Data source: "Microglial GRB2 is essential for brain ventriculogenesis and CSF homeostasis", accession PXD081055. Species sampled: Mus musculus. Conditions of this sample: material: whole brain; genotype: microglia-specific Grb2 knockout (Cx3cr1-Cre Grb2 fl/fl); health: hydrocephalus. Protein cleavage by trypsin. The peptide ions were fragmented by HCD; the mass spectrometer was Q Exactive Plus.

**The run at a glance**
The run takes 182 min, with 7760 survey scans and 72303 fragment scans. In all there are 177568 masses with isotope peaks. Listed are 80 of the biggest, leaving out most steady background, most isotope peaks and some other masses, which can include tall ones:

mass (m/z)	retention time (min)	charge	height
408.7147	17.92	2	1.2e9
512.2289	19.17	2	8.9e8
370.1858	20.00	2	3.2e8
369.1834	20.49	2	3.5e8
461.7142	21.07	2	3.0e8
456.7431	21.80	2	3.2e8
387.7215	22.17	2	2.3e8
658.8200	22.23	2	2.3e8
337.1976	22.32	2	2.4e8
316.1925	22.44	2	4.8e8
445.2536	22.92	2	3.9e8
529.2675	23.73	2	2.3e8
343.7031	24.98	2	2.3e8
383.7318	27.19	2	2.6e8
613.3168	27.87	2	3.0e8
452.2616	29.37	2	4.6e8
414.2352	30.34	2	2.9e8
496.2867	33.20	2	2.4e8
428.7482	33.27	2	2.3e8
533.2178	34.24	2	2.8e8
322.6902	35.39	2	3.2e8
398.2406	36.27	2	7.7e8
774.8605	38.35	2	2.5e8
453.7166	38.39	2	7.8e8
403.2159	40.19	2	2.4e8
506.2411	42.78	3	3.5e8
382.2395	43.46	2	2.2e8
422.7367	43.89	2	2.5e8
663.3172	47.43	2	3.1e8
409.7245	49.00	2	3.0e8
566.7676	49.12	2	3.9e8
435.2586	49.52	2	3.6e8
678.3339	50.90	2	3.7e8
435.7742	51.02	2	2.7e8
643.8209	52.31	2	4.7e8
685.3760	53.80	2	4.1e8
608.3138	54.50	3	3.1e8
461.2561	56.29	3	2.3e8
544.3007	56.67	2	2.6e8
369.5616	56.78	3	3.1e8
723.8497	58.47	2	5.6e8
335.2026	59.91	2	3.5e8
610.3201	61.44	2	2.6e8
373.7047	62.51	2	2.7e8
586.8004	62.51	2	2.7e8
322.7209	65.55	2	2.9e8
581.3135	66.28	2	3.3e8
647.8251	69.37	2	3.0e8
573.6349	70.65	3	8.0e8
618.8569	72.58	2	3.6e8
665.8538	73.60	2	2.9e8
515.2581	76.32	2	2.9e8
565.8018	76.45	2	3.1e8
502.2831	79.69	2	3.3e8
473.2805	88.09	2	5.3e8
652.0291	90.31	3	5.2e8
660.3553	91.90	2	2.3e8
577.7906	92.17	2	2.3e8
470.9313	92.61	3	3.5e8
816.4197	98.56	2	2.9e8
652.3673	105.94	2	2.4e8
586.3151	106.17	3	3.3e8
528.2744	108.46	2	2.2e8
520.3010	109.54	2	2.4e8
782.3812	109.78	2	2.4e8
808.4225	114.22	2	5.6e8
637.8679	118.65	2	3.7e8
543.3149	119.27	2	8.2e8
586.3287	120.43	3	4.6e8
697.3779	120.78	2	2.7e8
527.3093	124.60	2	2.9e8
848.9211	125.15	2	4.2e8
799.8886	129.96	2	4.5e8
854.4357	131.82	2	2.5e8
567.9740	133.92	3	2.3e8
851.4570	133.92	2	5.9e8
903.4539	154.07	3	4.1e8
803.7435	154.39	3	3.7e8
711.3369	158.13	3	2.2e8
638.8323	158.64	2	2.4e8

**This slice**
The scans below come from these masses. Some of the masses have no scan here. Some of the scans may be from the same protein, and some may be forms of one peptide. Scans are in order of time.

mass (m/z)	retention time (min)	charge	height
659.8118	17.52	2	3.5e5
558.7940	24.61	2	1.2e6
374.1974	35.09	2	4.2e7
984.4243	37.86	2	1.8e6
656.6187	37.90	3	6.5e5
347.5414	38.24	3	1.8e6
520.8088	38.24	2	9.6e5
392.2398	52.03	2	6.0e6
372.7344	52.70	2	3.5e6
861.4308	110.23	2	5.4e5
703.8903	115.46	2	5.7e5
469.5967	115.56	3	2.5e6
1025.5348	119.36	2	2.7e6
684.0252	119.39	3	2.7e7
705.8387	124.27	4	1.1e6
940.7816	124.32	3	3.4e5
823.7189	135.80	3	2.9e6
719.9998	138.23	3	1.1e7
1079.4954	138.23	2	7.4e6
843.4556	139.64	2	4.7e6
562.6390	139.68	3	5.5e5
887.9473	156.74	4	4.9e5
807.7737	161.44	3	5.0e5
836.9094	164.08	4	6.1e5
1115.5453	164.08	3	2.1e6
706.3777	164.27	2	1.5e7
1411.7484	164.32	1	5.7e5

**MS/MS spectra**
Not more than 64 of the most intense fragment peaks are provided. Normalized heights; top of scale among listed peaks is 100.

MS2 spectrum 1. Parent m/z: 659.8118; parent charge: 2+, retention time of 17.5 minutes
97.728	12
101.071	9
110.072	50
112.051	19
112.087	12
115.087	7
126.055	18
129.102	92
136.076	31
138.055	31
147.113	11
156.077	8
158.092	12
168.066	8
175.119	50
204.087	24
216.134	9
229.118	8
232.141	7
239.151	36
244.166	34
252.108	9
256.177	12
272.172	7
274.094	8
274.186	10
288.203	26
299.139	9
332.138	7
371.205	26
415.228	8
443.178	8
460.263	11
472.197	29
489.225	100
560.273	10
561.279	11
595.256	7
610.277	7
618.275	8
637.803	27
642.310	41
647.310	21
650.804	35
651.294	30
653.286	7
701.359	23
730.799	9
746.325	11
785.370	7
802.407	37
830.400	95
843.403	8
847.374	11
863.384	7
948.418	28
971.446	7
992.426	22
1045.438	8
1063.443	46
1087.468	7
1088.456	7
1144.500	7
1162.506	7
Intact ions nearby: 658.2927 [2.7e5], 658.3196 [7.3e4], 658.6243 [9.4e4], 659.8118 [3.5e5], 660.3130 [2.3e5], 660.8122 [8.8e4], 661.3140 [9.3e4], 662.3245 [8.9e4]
Leading candidate: VRDTTQEPC[+57.0215]GR (99%)
Fragment matches: 175.119 -> y_1, 232.141 -> y_2, 489.225 -> y_4, 618.275 -> y_5, 746.325 -> y_6, 847.374 -> y_7, 948.418 -> y_8, 1063.443 -> y_9, 610.277 -> y_10^2+, 256.177 -> b_2, 371.205 -> b_3, 701.359 -> b_6, 830.400 -> b_7, 1087.468 -> b_9, 1144.500 -> b_10, 158.092 -> y_1-NH3, 472.197 -> y_4-NH3, 1045.438 -> y_9-H2O, 239.151 -> b_2-NH3, 802.407 -> a_7, 650.804 -> precursor-H2O^2+, 651.294 -> precursor-NH3^2+, 101.071 -> imm(Q), 112.087 -> imm(R-NH3)

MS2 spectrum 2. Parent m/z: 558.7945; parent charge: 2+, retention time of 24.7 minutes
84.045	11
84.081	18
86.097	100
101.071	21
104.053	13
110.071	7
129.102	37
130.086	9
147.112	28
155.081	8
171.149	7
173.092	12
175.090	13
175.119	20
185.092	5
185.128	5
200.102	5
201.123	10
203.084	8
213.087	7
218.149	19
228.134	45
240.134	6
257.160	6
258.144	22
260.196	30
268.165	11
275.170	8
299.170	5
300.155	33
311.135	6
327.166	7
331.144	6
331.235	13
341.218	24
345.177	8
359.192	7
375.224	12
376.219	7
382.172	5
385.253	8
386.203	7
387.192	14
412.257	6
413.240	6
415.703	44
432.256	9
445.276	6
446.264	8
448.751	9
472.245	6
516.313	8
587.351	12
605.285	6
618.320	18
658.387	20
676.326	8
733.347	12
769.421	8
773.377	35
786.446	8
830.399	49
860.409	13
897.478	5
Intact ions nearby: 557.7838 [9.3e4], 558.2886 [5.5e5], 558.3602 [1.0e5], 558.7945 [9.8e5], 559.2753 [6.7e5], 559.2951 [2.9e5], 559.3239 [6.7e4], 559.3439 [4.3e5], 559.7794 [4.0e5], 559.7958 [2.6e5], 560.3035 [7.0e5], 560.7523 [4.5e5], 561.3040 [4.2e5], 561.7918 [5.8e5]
Leading candidate: MAQQAALQQK (99%)
Fragment matches: 147.112 -> y_1, 275.170 -> y_2, 516.313 -> y_4, 587.351 -> y_5, 658.387 -> y_6, 786.446 -> y_7, 203.084 -> b_2, 331.144 -> b_3, 129.102 -> y_1-H2O, 130.086 -> y_1-NH3, 257.160 -> y_2-H2O, 258.144 -> y_2-NH3, 386.203 -> y_3-NH3, 769.421 -> y_7-NH3, 897.478 -> y_8-NH3, 175.090 -> a_2, 84.045 -> imm(Q-NH3), 84.081 -> imm(K-NH3), 86.097 -> imm(L/I), 101.071 -> imm(Q), 104.053 -> imm(M)

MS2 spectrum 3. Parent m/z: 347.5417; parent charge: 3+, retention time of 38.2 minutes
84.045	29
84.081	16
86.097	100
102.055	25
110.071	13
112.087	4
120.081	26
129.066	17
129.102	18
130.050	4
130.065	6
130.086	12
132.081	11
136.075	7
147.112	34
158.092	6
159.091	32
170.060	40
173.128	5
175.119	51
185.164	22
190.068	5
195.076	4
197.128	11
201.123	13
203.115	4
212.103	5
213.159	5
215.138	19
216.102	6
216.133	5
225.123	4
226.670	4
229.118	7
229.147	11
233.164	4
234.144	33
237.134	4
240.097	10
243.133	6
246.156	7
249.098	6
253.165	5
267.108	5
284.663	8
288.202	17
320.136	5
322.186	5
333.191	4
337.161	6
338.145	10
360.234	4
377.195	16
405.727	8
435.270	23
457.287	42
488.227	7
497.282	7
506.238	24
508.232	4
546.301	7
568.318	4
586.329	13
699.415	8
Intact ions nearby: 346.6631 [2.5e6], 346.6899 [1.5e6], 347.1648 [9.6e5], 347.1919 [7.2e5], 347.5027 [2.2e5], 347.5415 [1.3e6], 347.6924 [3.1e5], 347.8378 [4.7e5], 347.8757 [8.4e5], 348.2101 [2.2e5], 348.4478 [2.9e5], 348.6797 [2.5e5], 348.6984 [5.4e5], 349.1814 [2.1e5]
Leading candidate: LVEIEPGKR (99%)
Fragment matches: 175.119 -> y_1, 360.234 -> y_3, 457.287 -> y_4, 229.147 -> y_4^2+, 586.329 -> y_5, 699.415 -> y_6, 213.159 -> b_2, 158.092 -> y_1-NH3, 568.318 -> y_5-H2O, 284.663 -> y_5-H2O^2+, 405.727 -> y_7-H2O^2+, 185.164 -> a_2, 84.045 -> imm(E-H2O), 84.081 -> imm(K-NH3), 86.097 -> imm(L/I), 102.055 -> imm(E), 112.087 -> imm(R-NH3)

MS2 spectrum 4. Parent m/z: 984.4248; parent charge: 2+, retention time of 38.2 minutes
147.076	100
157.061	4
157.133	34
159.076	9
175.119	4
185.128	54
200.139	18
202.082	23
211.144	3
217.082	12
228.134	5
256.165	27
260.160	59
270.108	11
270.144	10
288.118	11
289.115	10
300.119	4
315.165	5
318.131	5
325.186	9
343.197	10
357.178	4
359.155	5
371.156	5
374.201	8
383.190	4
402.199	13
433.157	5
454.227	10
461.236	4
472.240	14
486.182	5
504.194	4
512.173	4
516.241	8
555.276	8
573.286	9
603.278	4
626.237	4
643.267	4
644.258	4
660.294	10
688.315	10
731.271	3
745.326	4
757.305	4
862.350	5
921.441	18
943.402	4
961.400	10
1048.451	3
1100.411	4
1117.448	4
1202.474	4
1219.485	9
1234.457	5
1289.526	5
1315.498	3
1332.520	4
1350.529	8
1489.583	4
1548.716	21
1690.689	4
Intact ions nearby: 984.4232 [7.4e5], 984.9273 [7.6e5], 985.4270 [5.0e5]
Leading candidate: ALASETN[+0.9840]GTDSNGSNSSNIQ (99%)
Fragment matches: 147.076 -> y_1, 260.160 -> y_2, 374.201 -> y_3, 461.236 -> y_4, 185.128 -> b_2, 256.165 -> b_3, 343.197 -> b_4, 472.240 -> b_5, 573.286 -> b_6, 688.315 -> b_7, 961.400 -> b_10, 1048.451 -> b_11, 357.178 -> y_3-NH3, 325.186 -> b_4-H2O, 454.227 -> b_5-H2O, 555.276 -> b_6-H2O, 943.402 -> b_10-H2O, 1202.474 -> b_13-NH3, 1690.689 -> b_18-H2O, 157.133 -> a_2, 159.076 -> internal AS, 200.139 -> internal NI-CO, 202.082 -> internal SN, 217.082 -> internal SE, 228.134 -> internal NI, 270.108 -> internal ASE-H2O, 288.118 -> internal ASE, 289.115 -> internal SNS, 300.119 -> internal SET-H2O, 315.165 -> internal SNI, 318.131 -> internal SET, 402.199 -> internal SSNI, 433.157 -> internal SETN[+0.9840]

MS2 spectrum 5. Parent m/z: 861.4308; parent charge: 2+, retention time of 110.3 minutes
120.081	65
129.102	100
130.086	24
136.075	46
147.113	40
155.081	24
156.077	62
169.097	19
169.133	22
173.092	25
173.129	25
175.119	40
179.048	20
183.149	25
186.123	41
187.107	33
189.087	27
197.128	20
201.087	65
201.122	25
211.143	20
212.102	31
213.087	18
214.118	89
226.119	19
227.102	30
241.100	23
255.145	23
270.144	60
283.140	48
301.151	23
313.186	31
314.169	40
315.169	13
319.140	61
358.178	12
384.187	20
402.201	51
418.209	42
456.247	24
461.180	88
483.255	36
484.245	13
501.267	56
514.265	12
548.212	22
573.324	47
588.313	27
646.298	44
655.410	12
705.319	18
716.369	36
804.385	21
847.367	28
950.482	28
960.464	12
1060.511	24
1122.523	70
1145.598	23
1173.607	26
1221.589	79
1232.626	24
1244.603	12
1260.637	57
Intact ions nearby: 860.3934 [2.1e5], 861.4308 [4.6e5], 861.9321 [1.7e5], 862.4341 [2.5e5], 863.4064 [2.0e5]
Leading candidate: TSVNVVGDSFGAGIVYH (99%)
Fragment matches: 156.077 -> y_1, 319.140 -> y_2, 418.209 -> y_3, 588.313 -> y_5, 716.369 -> y_7, 950.482 -> y_9, 1122.523 -> y_11, 1221.589 -> y_12, 189.087 -> b_2, 402.201 -> b_4, 501.267 -> b_5, 270.144 -> b_3-H2O, 384.187 -> b_4-H2O, 483.255 -> b_5-H2O, 484.245 -> b_5-NH3, 283.140 -> internal SVN-H2O, 301.151 -> internal SVN, 313.186 -> internal VNV, 120.081 -> imm(F), 136.075 -> imm(Y)

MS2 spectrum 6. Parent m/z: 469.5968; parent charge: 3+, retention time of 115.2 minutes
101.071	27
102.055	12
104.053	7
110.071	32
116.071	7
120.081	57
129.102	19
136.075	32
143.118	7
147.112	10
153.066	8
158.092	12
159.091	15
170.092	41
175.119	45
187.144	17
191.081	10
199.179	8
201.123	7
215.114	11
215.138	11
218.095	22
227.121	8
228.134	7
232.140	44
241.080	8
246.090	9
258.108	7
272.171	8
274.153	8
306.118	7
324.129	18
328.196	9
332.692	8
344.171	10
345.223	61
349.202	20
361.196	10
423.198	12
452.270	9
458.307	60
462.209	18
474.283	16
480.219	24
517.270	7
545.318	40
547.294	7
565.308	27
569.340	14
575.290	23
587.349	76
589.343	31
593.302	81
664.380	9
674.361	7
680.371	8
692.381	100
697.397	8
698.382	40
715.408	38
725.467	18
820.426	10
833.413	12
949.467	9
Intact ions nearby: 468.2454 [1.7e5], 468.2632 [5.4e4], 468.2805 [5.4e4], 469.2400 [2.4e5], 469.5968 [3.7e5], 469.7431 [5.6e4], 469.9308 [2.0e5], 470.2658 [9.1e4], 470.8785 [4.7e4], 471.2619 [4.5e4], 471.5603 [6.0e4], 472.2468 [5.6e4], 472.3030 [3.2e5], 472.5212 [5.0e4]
Leading candidate: EGHVGLVQELLGR (99%)
Fragment matches: 175.119 -> y_1, 232.140 -> y_2, 345.223 -> y_3, 458.307 -> y_4, 587.349 -> y_5, 715.408 -> y_6, 324.129 -> b_3, 423.198 -> b_4, 480.219 -> b_5, 593.302 -> b_6, 820.426 -> b_8, 949.467 -> b_9, 158.092 -> y_1-NH3, 215.114 -> y_2-NH3, 328.196 -> y_3-NH3, 569.340 -> y_5-H2O, 697.397 -> y_6-H2O, 698.382 -> y_6-NH3, 349.202 -> y_6-H2O^2+, 306.118 -> b_3-H2O, 462.209 -> b_5-H2O, 575.290 -> b_6-H2O, 674.361 -> b_7-H2O, 102.055 -> a_1, 565.308 -> a_6, 228.134 -> internal VQ, 258.108 -> internal QE, 101.071 -> imm(Q), 110.071 -> imm(H)

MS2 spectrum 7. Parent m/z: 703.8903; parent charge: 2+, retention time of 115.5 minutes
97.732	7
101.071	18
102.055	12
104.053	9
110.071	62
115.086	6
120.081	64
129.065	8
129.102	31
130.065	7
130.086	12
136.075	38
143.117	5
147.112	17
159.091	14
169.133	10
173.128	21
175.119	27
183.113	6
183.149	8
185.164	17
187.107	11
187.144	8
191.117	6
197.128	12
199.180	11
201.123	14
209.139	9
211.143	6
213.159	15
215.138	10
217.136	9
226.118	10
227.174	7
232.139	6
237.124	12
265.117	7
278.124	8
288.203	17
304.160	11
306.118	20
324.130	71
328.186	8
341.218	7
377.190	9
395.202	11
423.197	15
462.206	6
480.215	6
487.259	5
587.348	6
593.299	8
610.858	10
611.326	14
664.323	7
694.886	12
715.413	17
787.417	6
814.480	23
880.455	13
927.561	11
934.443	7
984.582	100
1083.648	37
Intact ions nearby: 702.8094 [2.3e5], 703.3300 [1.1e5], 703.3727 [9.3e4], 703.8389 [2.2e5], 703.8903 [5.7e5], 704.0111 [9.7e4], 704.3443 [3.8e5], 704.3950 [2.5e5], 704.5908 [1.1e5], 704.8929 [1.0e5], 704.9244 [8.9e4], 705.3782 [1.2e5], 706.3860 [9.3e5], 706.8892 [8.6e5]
The same neutral mass as scan 6, in a different charge state and at about the same time. Recurring here: that scan's b_3, b_4, b_5, b_6, y_1, y_2, y_5 and y_6.
Leading candidate: EGHVGLVQELLGR (99%)
Fragment matches: 175.119 -> y_1, 232.139 -> y_2, 587.348 -> y_5, 715.413 -> y_6, 814.480 -> y_7, 927.561 -> y_8, 984.582 -> y_9, 1083.648 -> y_10, 610.858 -> y_11^2+, 324.130 -> b_3, 423.197 -> b_4, 480.215 -> b_5, 593.299 -> b_6, 306.118 -> b_3-H2O, 462.206 -> b_5-H2O, 102.055 -> a_1, 395.202 -> a_4, 694.886 -> precursor-H2O^2+, 185.164 -> internal LV-CO, 199.180 -> internal LL-CO, 213.159 -> internal LV, 227.174 -> internal LL, 341.218 -> internal LVQ, 101.071 -> imm(Q), 110.071 -> imm(H)

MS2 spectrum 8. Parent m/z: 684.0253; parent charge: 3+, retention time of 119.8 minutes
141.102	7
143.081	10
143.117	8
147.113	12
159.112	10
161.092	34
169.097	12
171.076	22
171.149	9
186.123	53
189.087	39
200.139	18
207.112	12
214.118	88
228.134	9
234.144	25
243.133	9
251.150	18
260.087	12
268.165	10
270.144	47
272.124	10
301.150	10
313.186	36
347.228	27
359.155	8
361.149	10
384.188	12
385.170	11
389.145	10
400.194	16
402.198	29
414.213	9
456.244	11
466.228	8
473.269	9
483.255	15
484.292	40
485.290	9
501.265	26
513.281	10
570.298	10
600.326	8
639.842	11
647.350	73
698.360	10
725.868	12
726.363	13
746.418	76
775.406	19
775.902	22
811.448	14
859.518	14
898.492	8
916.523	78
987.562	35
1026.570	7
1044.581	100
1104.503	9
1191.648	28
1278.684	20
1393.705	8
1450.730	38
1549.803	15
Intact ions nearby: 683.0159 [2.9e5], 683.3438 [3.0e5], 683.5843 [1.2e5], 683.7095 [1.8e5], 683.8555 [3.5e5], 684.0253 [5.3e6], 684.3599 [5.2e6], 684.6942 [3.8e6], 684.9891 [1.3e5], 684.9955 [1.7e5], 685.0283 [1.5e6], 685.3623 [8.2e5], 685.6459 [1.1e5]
Relative to scan 5, the neutral mass is about 328.21 Da heavier. The peaks in common include scan 5's b_2, b_4 and b_5. Moved by the same mass: that scan's y_2 to 647.350 (y_5 here), y_3 to 746.418 (y_6 here), y_5 to 916.523 (y_8 here), y_7 to 1044.581 (y_10 here), y_9 to 1278.684 (y_12 here).
Leading candidate: TSVNVVGDSFGAGIVYHLSK (99%)
Fragment matches: 147.113 -> y_1, 234.144 -> y_2, 347.228 -> y_3, 647.350 -> y_5, 746.418 -> y_6, 916.523 -> y_8, 987.562 -> y_9, 1044.581 -> y_10, 1191.648 -> y_11, 1278.684 -> y_12, 639.842 -> y_12^2+, 1393.705 -> y_13, 1450.730 -> y_14, 725.868 -> y_14^2+, 1549.803 -> y_15, 775.406 -> y_15^2+, 189.087 -> b_2, 402.198 -> b_4, 501.265 -> b_5, 1026.570 -> y_10-H2O, 171.076 -> b_2-H2O, 270.144 -> b_3-H2O, 384.188 -> b_4-H2O, 385.170 -> b_4-NH3, 483.255 -> b_5-H2O, 161.092 -> a_2, 473.269 -> a_5, 186.123 -> internal VN-CO, 214.118 -> internal VN, 251.150 -> internal HL, 260.087 -> internal GDS, 272.124 -> internal VGD, 301.150 -> internal SVN, 313.186 -> internal VNV, 359.155 -> internal VGDS, 400.194 -> internal VYH, 414.213 -> internal YHL, 513.281 -> internal IVYH, 726.363 -> y_14^2+ isotope, 775.902 -> y_15^2+ isotope

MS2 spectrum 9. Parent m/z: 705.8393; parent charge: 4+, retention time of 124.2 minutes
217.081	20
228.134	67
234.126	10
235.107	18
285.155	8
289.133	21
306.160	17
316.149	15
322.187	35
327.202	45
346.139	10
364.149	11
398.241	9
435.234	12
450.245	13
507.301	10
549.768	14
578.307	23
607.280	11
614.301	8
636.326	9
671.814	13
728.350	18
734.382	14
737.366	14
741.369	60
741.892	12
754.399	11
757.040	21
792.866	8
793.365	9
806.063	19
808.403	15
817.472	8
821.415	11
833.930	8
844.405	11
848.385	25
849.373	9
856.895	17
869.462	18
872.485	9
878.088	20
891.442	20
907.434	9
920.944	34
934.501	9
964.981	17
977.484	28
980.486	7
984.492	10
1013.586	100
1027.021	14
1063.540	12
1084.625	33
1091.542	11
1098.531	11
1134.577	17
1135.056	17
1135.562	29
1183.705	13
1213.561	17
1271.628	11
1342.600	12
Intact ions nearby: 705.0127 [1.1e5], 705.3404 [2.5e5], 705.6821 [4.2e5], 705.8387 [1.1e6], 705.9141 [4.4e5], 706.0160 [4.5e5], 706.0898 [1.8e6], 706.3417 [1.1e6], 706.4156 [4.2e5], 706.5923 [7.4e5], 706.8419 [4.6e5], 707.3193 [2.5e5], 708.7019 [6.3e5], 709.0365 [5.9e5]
Leading candidate: TSTDFSEVIKQELEDNDKYQQFR (99%)
Fragment matches: 322.187 -> y_2, 450.245 -> y_3, 578.307 -> y_4, 741.369 -> y_5, 869.462 -> y_6, 435.234 -> y_6^2+, 984.492 -> y_7, 1098.531 -> y_8, 549.768 -> y_8^2+, 1213.561 -> y_9, 607.280 -> y_9^2+, 1342.600 -> y_10, 728.350 -> y_11^2+, 792.866 -> y_12^2+, 856.895 -> y_13^2+, 920.944 -> y_14^2+, 614.301 -> y_14^3+, 977.484 -> y_15^2+, 1027.021 -> y_16^2+, 1091.542 -> y_17^2+, 1135.056 -> y_18^2+, 757.040 -> y_18^3+, 806.063 -> y_19^3+, 844.405 -> y_20^3+, 878.088 -> y_21^3+, 848.385 -> y_13-NH3^2+, 217.081 -> internal TD, 235.107 -> internal FS, 316.149 -> internal SEV, 346.139 -> internal TDF-H2O, 364.149 -> internal TDF, 793.365 -> y_12^2+ isotope, 1135.562 -> y_18^2+ isotope
Apparently also in the isolation window: LNVAPVSDIIEIK [z=2] - 228.134 -> b_2, 327.202 -> b_3, 398.241 -> b_4, 1013.586 -> y_9, 1084.625 -> y_10

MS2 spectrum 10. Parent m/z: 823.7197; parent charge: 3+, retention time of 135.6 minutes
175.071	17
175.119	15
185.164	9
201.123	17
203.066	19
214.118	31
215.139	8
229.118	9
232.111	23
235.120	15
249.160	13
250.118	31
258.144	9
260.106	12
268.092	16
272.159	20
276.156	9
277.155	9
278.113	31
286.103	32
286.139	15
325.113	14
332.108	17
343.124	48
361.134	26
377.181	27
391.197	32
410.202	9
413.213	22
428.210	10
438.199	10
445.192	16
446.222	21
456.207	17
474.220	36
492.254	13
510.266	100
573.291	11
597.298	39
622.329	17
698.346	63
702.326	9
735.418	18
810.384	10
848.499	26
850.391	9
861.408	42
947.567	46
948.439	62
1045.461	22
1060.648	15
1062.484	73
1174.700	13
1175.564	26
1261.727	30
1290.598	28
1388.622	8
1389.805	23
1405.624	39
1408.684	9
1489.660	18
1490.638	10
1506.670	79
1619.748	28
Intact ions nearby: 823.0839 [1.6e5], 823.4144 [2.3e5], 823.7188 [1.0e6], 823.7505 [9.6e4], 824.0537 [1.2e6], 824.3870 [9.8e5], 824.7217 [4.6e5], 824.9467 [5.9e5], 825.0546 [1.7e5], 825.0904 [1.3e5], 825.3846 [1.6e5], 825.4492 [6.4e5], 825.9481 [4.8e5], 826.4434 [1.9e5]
Leading candidate: DSTGLVNYLTDDLNSYTSPHEK (99%)
Fragment matches: 276.156 -> y_2, 413.213 -> y_3, 510.266 -> y_4, 597.298 -> y_5, 698.346 -> y_6, 861.408 -> y_7, 948.439 -> y_8, 1062.484 -> y_9, 1175.564 -> y_10, 1290.598 -> y_11, 1405.624 -> y_12, 1506.670 -> y_13, 1619.748 -> y_14, 810.384 -> y_14^2+, 203.066 -> b_2, 361.134 -> b_4, 474.220 -> b_5, 573.291 -> b_6, 850.391 -> b_8, 258.144 -> y_2-H2O, 492.254 -> y_4-H2O, 1045.461 -> y_9-NH3, 286.103 -> b_3-H2O, 343.124 -> b_4-H2O, 456.207 -> b_5-H2O, 175.071 -> a_2, 446.222 -> a_5, 201.123 -> internal DL-CO, 214.118 -> internal VN, 215.139 -> internal LT, 229.118 -> internal DL, 235.120 -> internal PH, 249.160 -> internal YL-CO, 250.118 -> internal NY-CO, 272.159 -> internal TGL, 277.155 -> internal YL, 278.113 -> internal NY, 286.139 -> internal TSP, 332.108 -> internal TDD, 377.181 -> internal VNY, 391.197 -> internal NYL, 445.192 -> internal LTDD

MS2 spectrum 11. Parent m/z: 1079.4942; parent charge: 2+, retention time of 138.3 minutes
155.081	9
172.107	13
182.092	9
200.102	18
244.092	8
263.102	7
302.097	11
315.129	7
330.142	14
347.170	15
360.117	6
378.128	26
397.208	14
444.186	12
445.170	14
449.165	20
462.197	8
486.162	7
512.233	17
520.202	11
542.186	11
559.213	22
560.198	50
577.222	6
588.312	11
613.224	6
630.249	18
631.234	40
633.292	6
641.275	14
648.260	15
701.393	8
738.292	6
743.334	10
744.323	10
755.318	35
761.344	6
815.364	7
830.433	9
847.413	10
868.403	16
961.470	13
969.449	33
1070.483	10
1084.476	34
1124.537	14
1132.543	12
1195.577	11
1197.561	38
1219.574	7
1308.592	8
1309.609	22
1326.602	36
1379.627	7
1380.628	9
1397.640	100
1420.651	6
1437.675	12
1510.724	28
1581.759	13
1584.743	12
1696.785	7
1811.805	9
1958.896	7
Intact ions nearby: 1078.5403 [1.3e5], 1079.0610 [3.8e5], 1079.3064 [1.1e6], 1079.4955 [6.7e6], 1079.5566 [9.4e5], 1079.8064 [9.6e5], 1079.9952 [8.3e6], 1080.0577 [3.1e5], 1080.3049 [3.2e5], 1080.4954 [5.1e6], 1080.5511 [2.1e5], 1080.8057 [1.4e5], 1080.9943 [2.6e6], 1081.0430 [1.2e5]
Leading candidate: QAFDDAIAELDTLNEDSYK (99%)
Fragment matches: 397.208 -> y_3, 512.233 -> y_4, 641.275 -> y_5, 755.318 -> y_6, 868.403 -> y_7, 969.449 -> y_8, 1084.476 -> y_9, 1197.561 -> y_10, 1326.602 -> y_11, 1397.640 -> y_12, 1510.724 -> y_13, 1581.759 -> y_14, 1696.785 -> y_15, 1811.805 -> y_16, 1958.896 -> y_17, 200.102 -> b_2, 347.170 -> b_3, 462.197 -> b_4, 577.222 -> b_5, 648.260 -> b_6, 761.344 -> b_7, 738.292 -> y_6-NH3, 1308.592 -> y_11-H2O, 1379.627 -> y_12-H2O, 182.092 -> b_2-H2O, 330.142 -> b_3-NH3, 444.186 -> b_4-H2O, 445.170 -> b_4-NH3, 559.213 -> b_5-H2O, 560.198 -> b_5-NH3, 630.249 -> b_6-H2O, 631.234 -> b_6-NH3, 743.334 -> b_7-H2O, 744.323 -> b_7-NH3, 172.107 -> a_2, 1070.483 -> precursor-H2O^2+, 244.092 -> internal NE, 263.102 -> internal FD, 302.097 -> internal DDA, 378.128 -> internal FDD, 449.165 -> internal AFDD, 1380.628 -> y_12-H2O isotope

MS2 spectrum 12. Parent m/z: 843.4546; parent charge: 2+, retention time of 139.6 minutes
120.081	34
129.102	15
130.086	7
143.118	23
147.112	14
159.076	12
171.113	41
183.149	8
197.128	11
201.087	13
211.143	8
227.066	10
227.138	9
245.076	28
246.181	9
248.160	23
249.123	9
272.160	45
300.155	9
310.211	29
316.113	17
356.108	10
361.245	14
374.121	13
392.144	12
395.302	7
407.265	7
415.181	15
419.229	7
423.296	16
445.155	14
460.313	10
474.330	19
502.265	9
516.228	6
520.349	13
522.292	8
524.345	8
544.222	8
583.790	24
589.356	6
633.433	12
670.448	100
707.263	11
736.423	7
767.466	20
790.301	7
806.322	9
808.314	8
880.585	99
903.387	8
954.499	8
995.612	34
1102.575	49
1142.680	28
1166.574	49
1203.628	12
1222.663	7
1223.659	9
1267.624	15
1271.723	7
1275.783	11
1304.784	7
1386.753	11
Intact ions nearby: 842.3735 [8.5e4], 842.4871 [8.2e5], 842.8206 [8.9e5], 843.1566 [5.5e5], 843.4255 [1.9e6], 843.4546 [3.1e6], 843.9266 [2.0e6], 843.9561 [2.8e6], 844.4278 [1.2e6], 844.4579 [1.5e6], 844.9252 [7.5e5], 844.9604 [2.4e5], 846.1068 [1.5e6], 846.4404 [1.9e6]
Leading candidate: VAEDEFDPIPVLITK (99%)
Fragment matches: 147.112 -> y_1, 248.160 -> y_2, 361.245 -> y_3, 474.330 -> y_4, 670.448 -> y_6, 880.585 -> y_8, 995.612 -> y_9, 1142.680 -> y_10, 1271.723 -> y_11, 1386.753 -> y_12, 171.113 -> b_2, 300.155 -> b_3, 415.181 -> b_4, 544.222 -> b_5, 806.322 -> b_7, 129.102 -> y_1-H2O, 130.086 -> y_1-NH3, 143.118 -> a_2, 272.160 -> a_3, 516.228 -> a_5, 183.149 -> internal PI-CO, 197.128 -> internal PV, 201.087 -> internal AE, 211.143 -> internal PI, 227.066 -> internal ED-H2O, 245.076 -> internal ED, 310.211 -> internal IPV, 316.113 -> internal AED, 356.108 -> internal EDE-H2O, 374.121 -> internal EDE, 392.144 -> internal DEF, 407.265 -> internal PIPV, 423.296 -> internal IPVL, 445.155 -> internal AEDE, 520.349 -> internal PIPVL, 524.345 -> internal PVLIT, 633.433 -> internal PIPVLI, 120.081 -> imm(F)
Apparently also in the isolation window: TGLFTPDM[+15.9949]AFETIVK [z=2] - 159.076 -> b_2, 246.181 -> y_2, 419.229 -> b_4, 460.313 -> y_4, 589.356 -> y_5, 736.423 -> y_6, 954.499 -> y_8, 1166.574 -> y_10, 1267.624 -> y_11

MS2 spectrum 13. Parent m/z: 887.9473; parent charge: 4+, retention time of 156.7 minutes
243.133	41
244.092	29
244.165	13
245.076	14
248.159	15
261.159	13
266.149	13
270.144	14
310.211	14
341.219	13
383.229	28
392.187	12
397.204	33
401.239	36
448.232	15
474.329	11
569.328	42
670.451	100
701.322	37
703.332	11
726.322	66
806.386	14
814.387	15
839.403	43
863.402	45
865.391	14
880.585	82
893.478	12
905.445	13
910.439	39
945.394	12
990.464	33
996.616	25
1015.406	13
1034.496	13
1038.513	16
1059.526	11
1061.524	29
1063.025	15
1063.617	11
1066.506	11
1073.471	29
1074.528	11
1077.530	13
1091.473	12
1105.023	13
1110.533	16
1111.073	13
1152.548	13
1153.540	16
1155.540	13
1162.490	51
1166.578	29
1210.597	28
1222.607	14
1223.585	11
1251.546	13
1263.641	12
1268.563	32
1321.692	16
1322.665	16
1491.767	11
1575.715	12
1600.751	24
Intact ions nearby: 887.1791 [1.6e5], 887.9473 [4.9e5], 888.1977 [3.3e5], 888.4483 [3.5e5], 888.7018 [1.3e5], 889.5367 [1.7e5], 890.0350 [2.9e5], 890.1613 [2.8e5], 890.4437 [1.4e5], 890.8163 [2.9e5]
Leading candidate: AAEDSNLISGFGVAEGSEKVAEDEFDPIPVLITK with an M+1 precursor (60%)
Fragment matches: 248.159 -> y_2, 474.329 -> y_4, 670.451 -> y_6, 880.585 -> y_8, 701.322 -> b_7, 814.387 -> b_8, 1268.563 -> b_25-NH3^2+, 310.211 -> internal IPV, 341.219 -> internal NLI

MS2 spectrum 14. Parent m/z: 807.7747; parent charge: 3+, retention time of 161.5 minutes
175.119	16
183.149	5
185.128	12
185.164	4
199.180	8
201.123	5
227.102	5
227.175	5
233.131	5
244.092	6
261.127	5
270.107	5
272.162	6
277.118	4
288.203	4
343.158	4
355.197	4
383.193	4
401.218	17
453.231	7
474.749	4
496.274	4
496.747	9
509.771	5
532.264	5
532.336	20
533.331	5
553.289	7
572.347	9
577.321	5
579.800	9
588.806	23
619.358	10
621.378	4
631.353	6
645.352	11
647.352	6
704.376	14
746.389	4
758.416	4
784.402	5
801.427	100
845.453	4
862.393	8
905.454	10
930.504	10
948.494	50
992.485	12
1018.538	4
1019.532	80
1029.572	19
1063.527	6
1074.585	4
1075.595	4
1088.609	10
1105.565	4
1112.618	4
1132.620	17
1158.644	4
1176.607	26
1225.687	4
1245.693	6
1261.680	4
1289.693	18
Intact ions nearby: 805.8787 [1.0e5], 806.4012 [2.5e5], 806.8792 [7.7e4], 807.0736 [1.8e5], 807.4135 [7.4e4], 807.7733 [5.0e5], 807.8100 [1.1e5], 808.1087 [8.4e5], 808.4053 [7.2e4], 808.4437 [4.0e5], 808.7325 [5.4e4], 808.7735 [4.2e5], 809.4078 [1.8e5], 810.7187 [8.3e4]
Leading candidate: LASPIHPDVVM[+15.9949]LIAFPGDILMR (99%)
Fragment matches: 175.119 -> y_1, 647.352 -> y_5, 704.376 -> y_6, 801.427 -> y_7, 401.218 -> y_7^2+, 948.494 -> y_8, 474.749 -> y_8^2+, 1019.532 -> y_9, 1132.620 -> y_10, 1245.693 -> y_11, 185.128 -> b_2, 272.162 -> b_3, 619.358 -> b_6, 930.504 -> b_9, 1029.572 -> b_10, 1176.607 -> b_11, 588.806 -> b_11^2+, 1289.693 -> b_12, 645.352 -> b_12^2+, 784.402 -> y_7-NH3, 1018.538 -> y_18-NH3^2+, 579.800 -> b_11-H2O^2+, 1225.687 -> b_12-CH4SO, 199.180 -> internal LI-CO, 227.175 -> internal LI, 233.131 -> internal M[+15.9949]L-CO, 261.127 -> internal M[+15.9949]L, 270.107 -> internal PGD, 383.193 -> internal PGDI, 496.274 -> internal PGDIL

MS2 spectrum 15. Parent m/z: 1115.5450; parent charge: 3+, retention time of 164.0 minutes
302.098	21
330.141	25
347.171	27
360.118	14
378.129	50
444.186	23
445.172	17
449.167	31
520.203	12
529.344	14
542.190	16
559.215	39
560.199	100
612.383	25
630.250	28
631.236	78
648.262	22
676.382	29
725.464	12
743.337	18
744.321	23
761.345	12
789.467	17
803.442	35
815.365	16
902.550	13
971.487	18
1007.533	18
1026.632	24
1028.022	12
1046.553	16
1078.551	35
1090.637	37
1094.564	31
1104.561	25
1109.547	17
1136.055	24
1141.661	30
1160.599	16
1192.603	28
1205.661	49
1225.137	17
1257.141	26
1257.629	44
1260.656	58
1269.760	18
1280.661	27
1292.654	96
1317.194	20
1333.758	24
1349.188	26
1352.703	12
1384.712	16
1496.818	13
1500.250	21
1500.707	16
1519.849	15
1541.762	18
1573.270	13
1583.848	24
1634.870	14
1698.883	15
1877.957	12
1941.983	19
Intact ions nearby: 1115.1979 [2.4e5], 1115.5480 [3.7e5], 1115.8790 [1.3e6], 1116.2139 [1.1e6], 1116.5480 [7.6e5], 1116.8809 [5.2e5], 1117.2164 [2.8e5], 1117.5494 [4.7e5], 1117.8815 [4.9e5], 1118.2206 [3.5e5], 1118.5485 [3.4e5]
Relative to scan 11, this peptide measures about 1186.64 Da heavier. Recurring here: scan 11's b_3, b_6 and b_7. Moved by the same mass: that scan's y_3 to 1583.848 (y_13 here), y_4 to 1698.883 (y_14 here), y_6 to 1941.983 (y_16 here).
Leading candidate: QAFDDAIAELDTLNEDSYKDSTLIM[+15.9949]QLLR (99%)
Fragment matches: 529.344 -> y_4, 676.382 -> y_5, 789.467 -> y_6, 902.550 -> y_7, 1090.637 -> y_9, 1205.661 -> y_10, 1333.758 -> y_11, 1496.818 -> y_12, 1583.848 -> y_13, 1698.883 -> y_14, 1941.983 -> y_16, 971.487 -> y_16^2+, 1028.022 -> y_17^2+, 1078.551 -> y_18^2+, 1136.055 -> y_19^2+, 1192.603 -> y_20^2+, 1257.141 -> y_21^2+, 1292.654 -> y_22^2+, 1349.188 -> y_23^2+, 1384.712 -> y_24^2+, 1573.270 -> y_27^2+, 347.171 -> b_3, 648.262 -> b_6, 761.345 -> b_7, 612.383 -> y_5-CH4SO, 725.464 -> y_6-CH4SO, 1026.632 -> y_9-CH4SO, 1141.661 -> y_10-CH4SO, 1269.760 -> y_11-CH4SO, 1519.849 -> y_13-CH4SO, 1634.870 -> y_14-CH4SO, 1877.957 -> y_16-CH4SO, 1046.553 -> y_18-CH4SO^2+, 1225.137 -> y_21-CH4SO^2+, 1260.656 -> y_22-CH4SO^2+, 1317.194 -> y_23-CH4SO^2+, 1352.703 -> y_24-CH4SO^2+, 330.141 -> b_3-NH3, 444.186 -> b_4-H2O, 445.172 -> b_4-NH3, 559.215 -> b_5-H2O, 560.199 -> b_5-NH3, 630.250 -> b_6-H2O, 631.236 -> b_6-NH3, 743.337 -> b_7-H2O, 744.321 -> b_7-NH3, 815.365 -> b_8-NH3, 1500.707 -> b_14-NH3, 1109.547 -> precursor-H2O^3+, 302.098 -> internal DDA, 378.129 -> internal FDD, 449.167 -> internal AFDD

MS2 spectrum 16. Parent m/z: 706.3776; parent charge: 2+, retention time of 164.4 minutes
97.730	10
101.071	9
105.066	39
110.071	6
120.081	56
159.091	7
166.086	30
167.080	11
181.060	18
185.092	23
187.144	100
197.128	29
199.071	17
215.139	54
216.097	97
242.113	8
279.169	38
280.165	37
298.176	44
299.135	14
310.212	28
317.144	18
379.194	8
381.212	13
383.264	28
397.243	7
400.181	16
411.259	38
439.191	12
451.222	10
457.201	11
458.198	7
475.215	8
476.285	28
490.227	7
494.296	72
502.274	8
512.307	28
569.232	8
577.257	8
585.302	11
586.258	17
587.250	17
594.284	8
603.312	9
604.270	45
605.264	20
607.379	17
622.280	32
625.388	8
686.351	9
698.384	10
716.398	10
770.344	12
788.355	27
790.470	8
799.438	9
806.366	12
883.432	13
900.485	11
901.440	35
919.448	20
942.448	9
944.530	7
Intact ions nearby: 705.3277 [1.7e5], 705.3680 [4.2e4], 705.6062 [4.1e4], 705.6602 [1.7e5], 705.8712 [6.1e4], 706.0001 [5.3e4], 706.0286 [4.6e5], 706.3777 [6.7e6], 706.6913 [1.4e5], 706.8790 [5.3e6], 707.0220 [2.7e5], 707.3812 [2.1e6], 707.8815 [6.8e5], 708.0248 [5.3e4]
Leading candidate: SQTTGFPSLITIF (99%)
Fragment matches: 166.086 -> y_1, 279.169 -> y_2, 790.470 -> y_7, 216.097 -> b_2, 317.144 -> b_3, 475.215 -> b_5, 622.280 -> b_6, 806.366 -> b_8, 919.448 -> b_9, 199.071 -> b_2-NH3, 299.135 -> b_3-H2O, 400.181 -> b_4-H2O, 457.201 -> b_5-H2O, 604.270 -> b_6-H2O, 788.355 -> b_8-H2O, 901.440 -> b_9-H2O, 594.284 -> a_6, 280.165 -> internal PSL-H2O, 298.176 -> internal PSL, 411.259 -> internal PSLI, 512.307 -> internal PSLIT, 625.388 -> internal PSLITI, 101.071 -> imm(Q), 120.081 -> imm(F)

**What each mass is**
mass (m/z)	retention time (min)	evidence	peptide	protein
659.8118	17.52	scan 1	VRDTTQEPC[+57.0215]GR	Ank2
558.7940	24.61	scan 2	MAQQAALQQK	Aak1
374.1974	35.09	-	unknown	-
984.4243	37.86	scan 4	ALASETN[+0.9840]GTDSNGSNSSNIQ	Ppp3ca
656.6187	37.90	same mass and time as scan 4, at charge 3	ALASETN[+0.9840]GTDSNGSNSSNIQ	Ppp3ca
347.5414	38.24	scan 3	LVEIEPGKR	Rab39b
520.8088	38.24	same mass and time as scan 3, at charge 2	LVEIEPGKR	Rab39b
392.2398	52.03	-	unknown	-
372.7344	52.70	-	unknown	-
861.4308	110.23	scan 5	TSVNVVGDSFGAGIVYH	Slc1a2
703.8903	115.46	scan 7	EGHVGLVQELLGR	Ank2
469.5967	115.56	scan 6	EGHVGLVQELLGR	Ank2
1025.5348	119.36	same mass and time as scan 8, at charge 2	TSVNVVGDSFGAGIVYHLSK	Slc1a2
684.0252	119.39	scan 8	TSVNVVGDSFGAGIVYHLSK	Slc1a2
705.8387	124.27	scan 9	TSTDFSEVIKQELEDNDKYQQFR	Ank2
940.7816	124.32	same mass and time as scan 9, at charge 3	TSTDFSEVIKQELEDNDKYQQFR	Ank2
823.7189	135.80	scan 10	DSTGLVNYLTDDLNSYTSPHEK	Ank2
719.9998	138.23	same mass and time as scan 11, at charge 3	QAFDDAIAELDTLNEDSYK	Ywhah
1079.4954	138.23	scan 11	QAFDDAIAELDTLNEDSYK	Ywhah
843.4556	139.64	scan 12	VAEDEFDPIPVLITK	Aak1
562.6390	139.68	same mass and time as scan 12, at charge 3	VAEDEFDPIPVLITK	Aak1
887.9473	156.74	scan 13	AAEDSNLISGFGVAEGSEKVAEDEFDPIPVLITK with an M+1 precursor (uncertain)	Aak1, if the peptide is right
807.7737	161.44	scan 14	LASPIHPDVVM[+15.9949]LIAFPGDILMR	Slc1a2
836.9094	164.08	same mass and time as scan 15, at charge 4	QAFDDAIAELDTLNEDSYKDSTLIM[+15.9949]QLLR	Ywhah
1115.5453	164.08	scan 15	QAFDDAIAELDTLNEDSYKDSTLIM[+15.9949]QLLR	Ywhah
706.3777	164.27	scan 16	SQTTGFPSLITIF	Ppp3ca (or a close relative)
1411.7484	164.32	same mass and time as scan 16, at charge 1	SQTTGFPSLITIF	Ppp3ca (or a close relative)

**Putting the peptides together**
- Scans 1, 6, 7, 9 and 10: 4 peptides of Ankyrin-2 (Ank2, Q8C8R3). These scans cover residues 74-86, 1384-1394, 1598-1619 and 2095-2117 of its 3898 residues.
- Scans 2 and 12: 2 peptides of AP2-associated protein kinase 1 (Aak1, Q3UHJ0). These scans cover residues 555-564 and 911-925 of its 959 residues. Scan 13 may belong here too.
- Scans 4 and 16: 2 peptides of Protein phosphatase 3 catalytic subunit alpha (Ppp3ca, P63328). These scans cover residues 294-306 and 502-521 of its 521 residues. 1 of the peptides could also come from a close relative.
- Scans 5, 8 and 14: 3 peptides of Excitatory amino acid transporter 2 (Slc1a2, P43006). These scans cover residues 66-87 and 478-497 of its 572 residues.
- Scans 11 and 15: 2 peptides of 14-3-3 protein eta (Ywhah, P68510). These scans cover residues 199-227 of its 246 residues.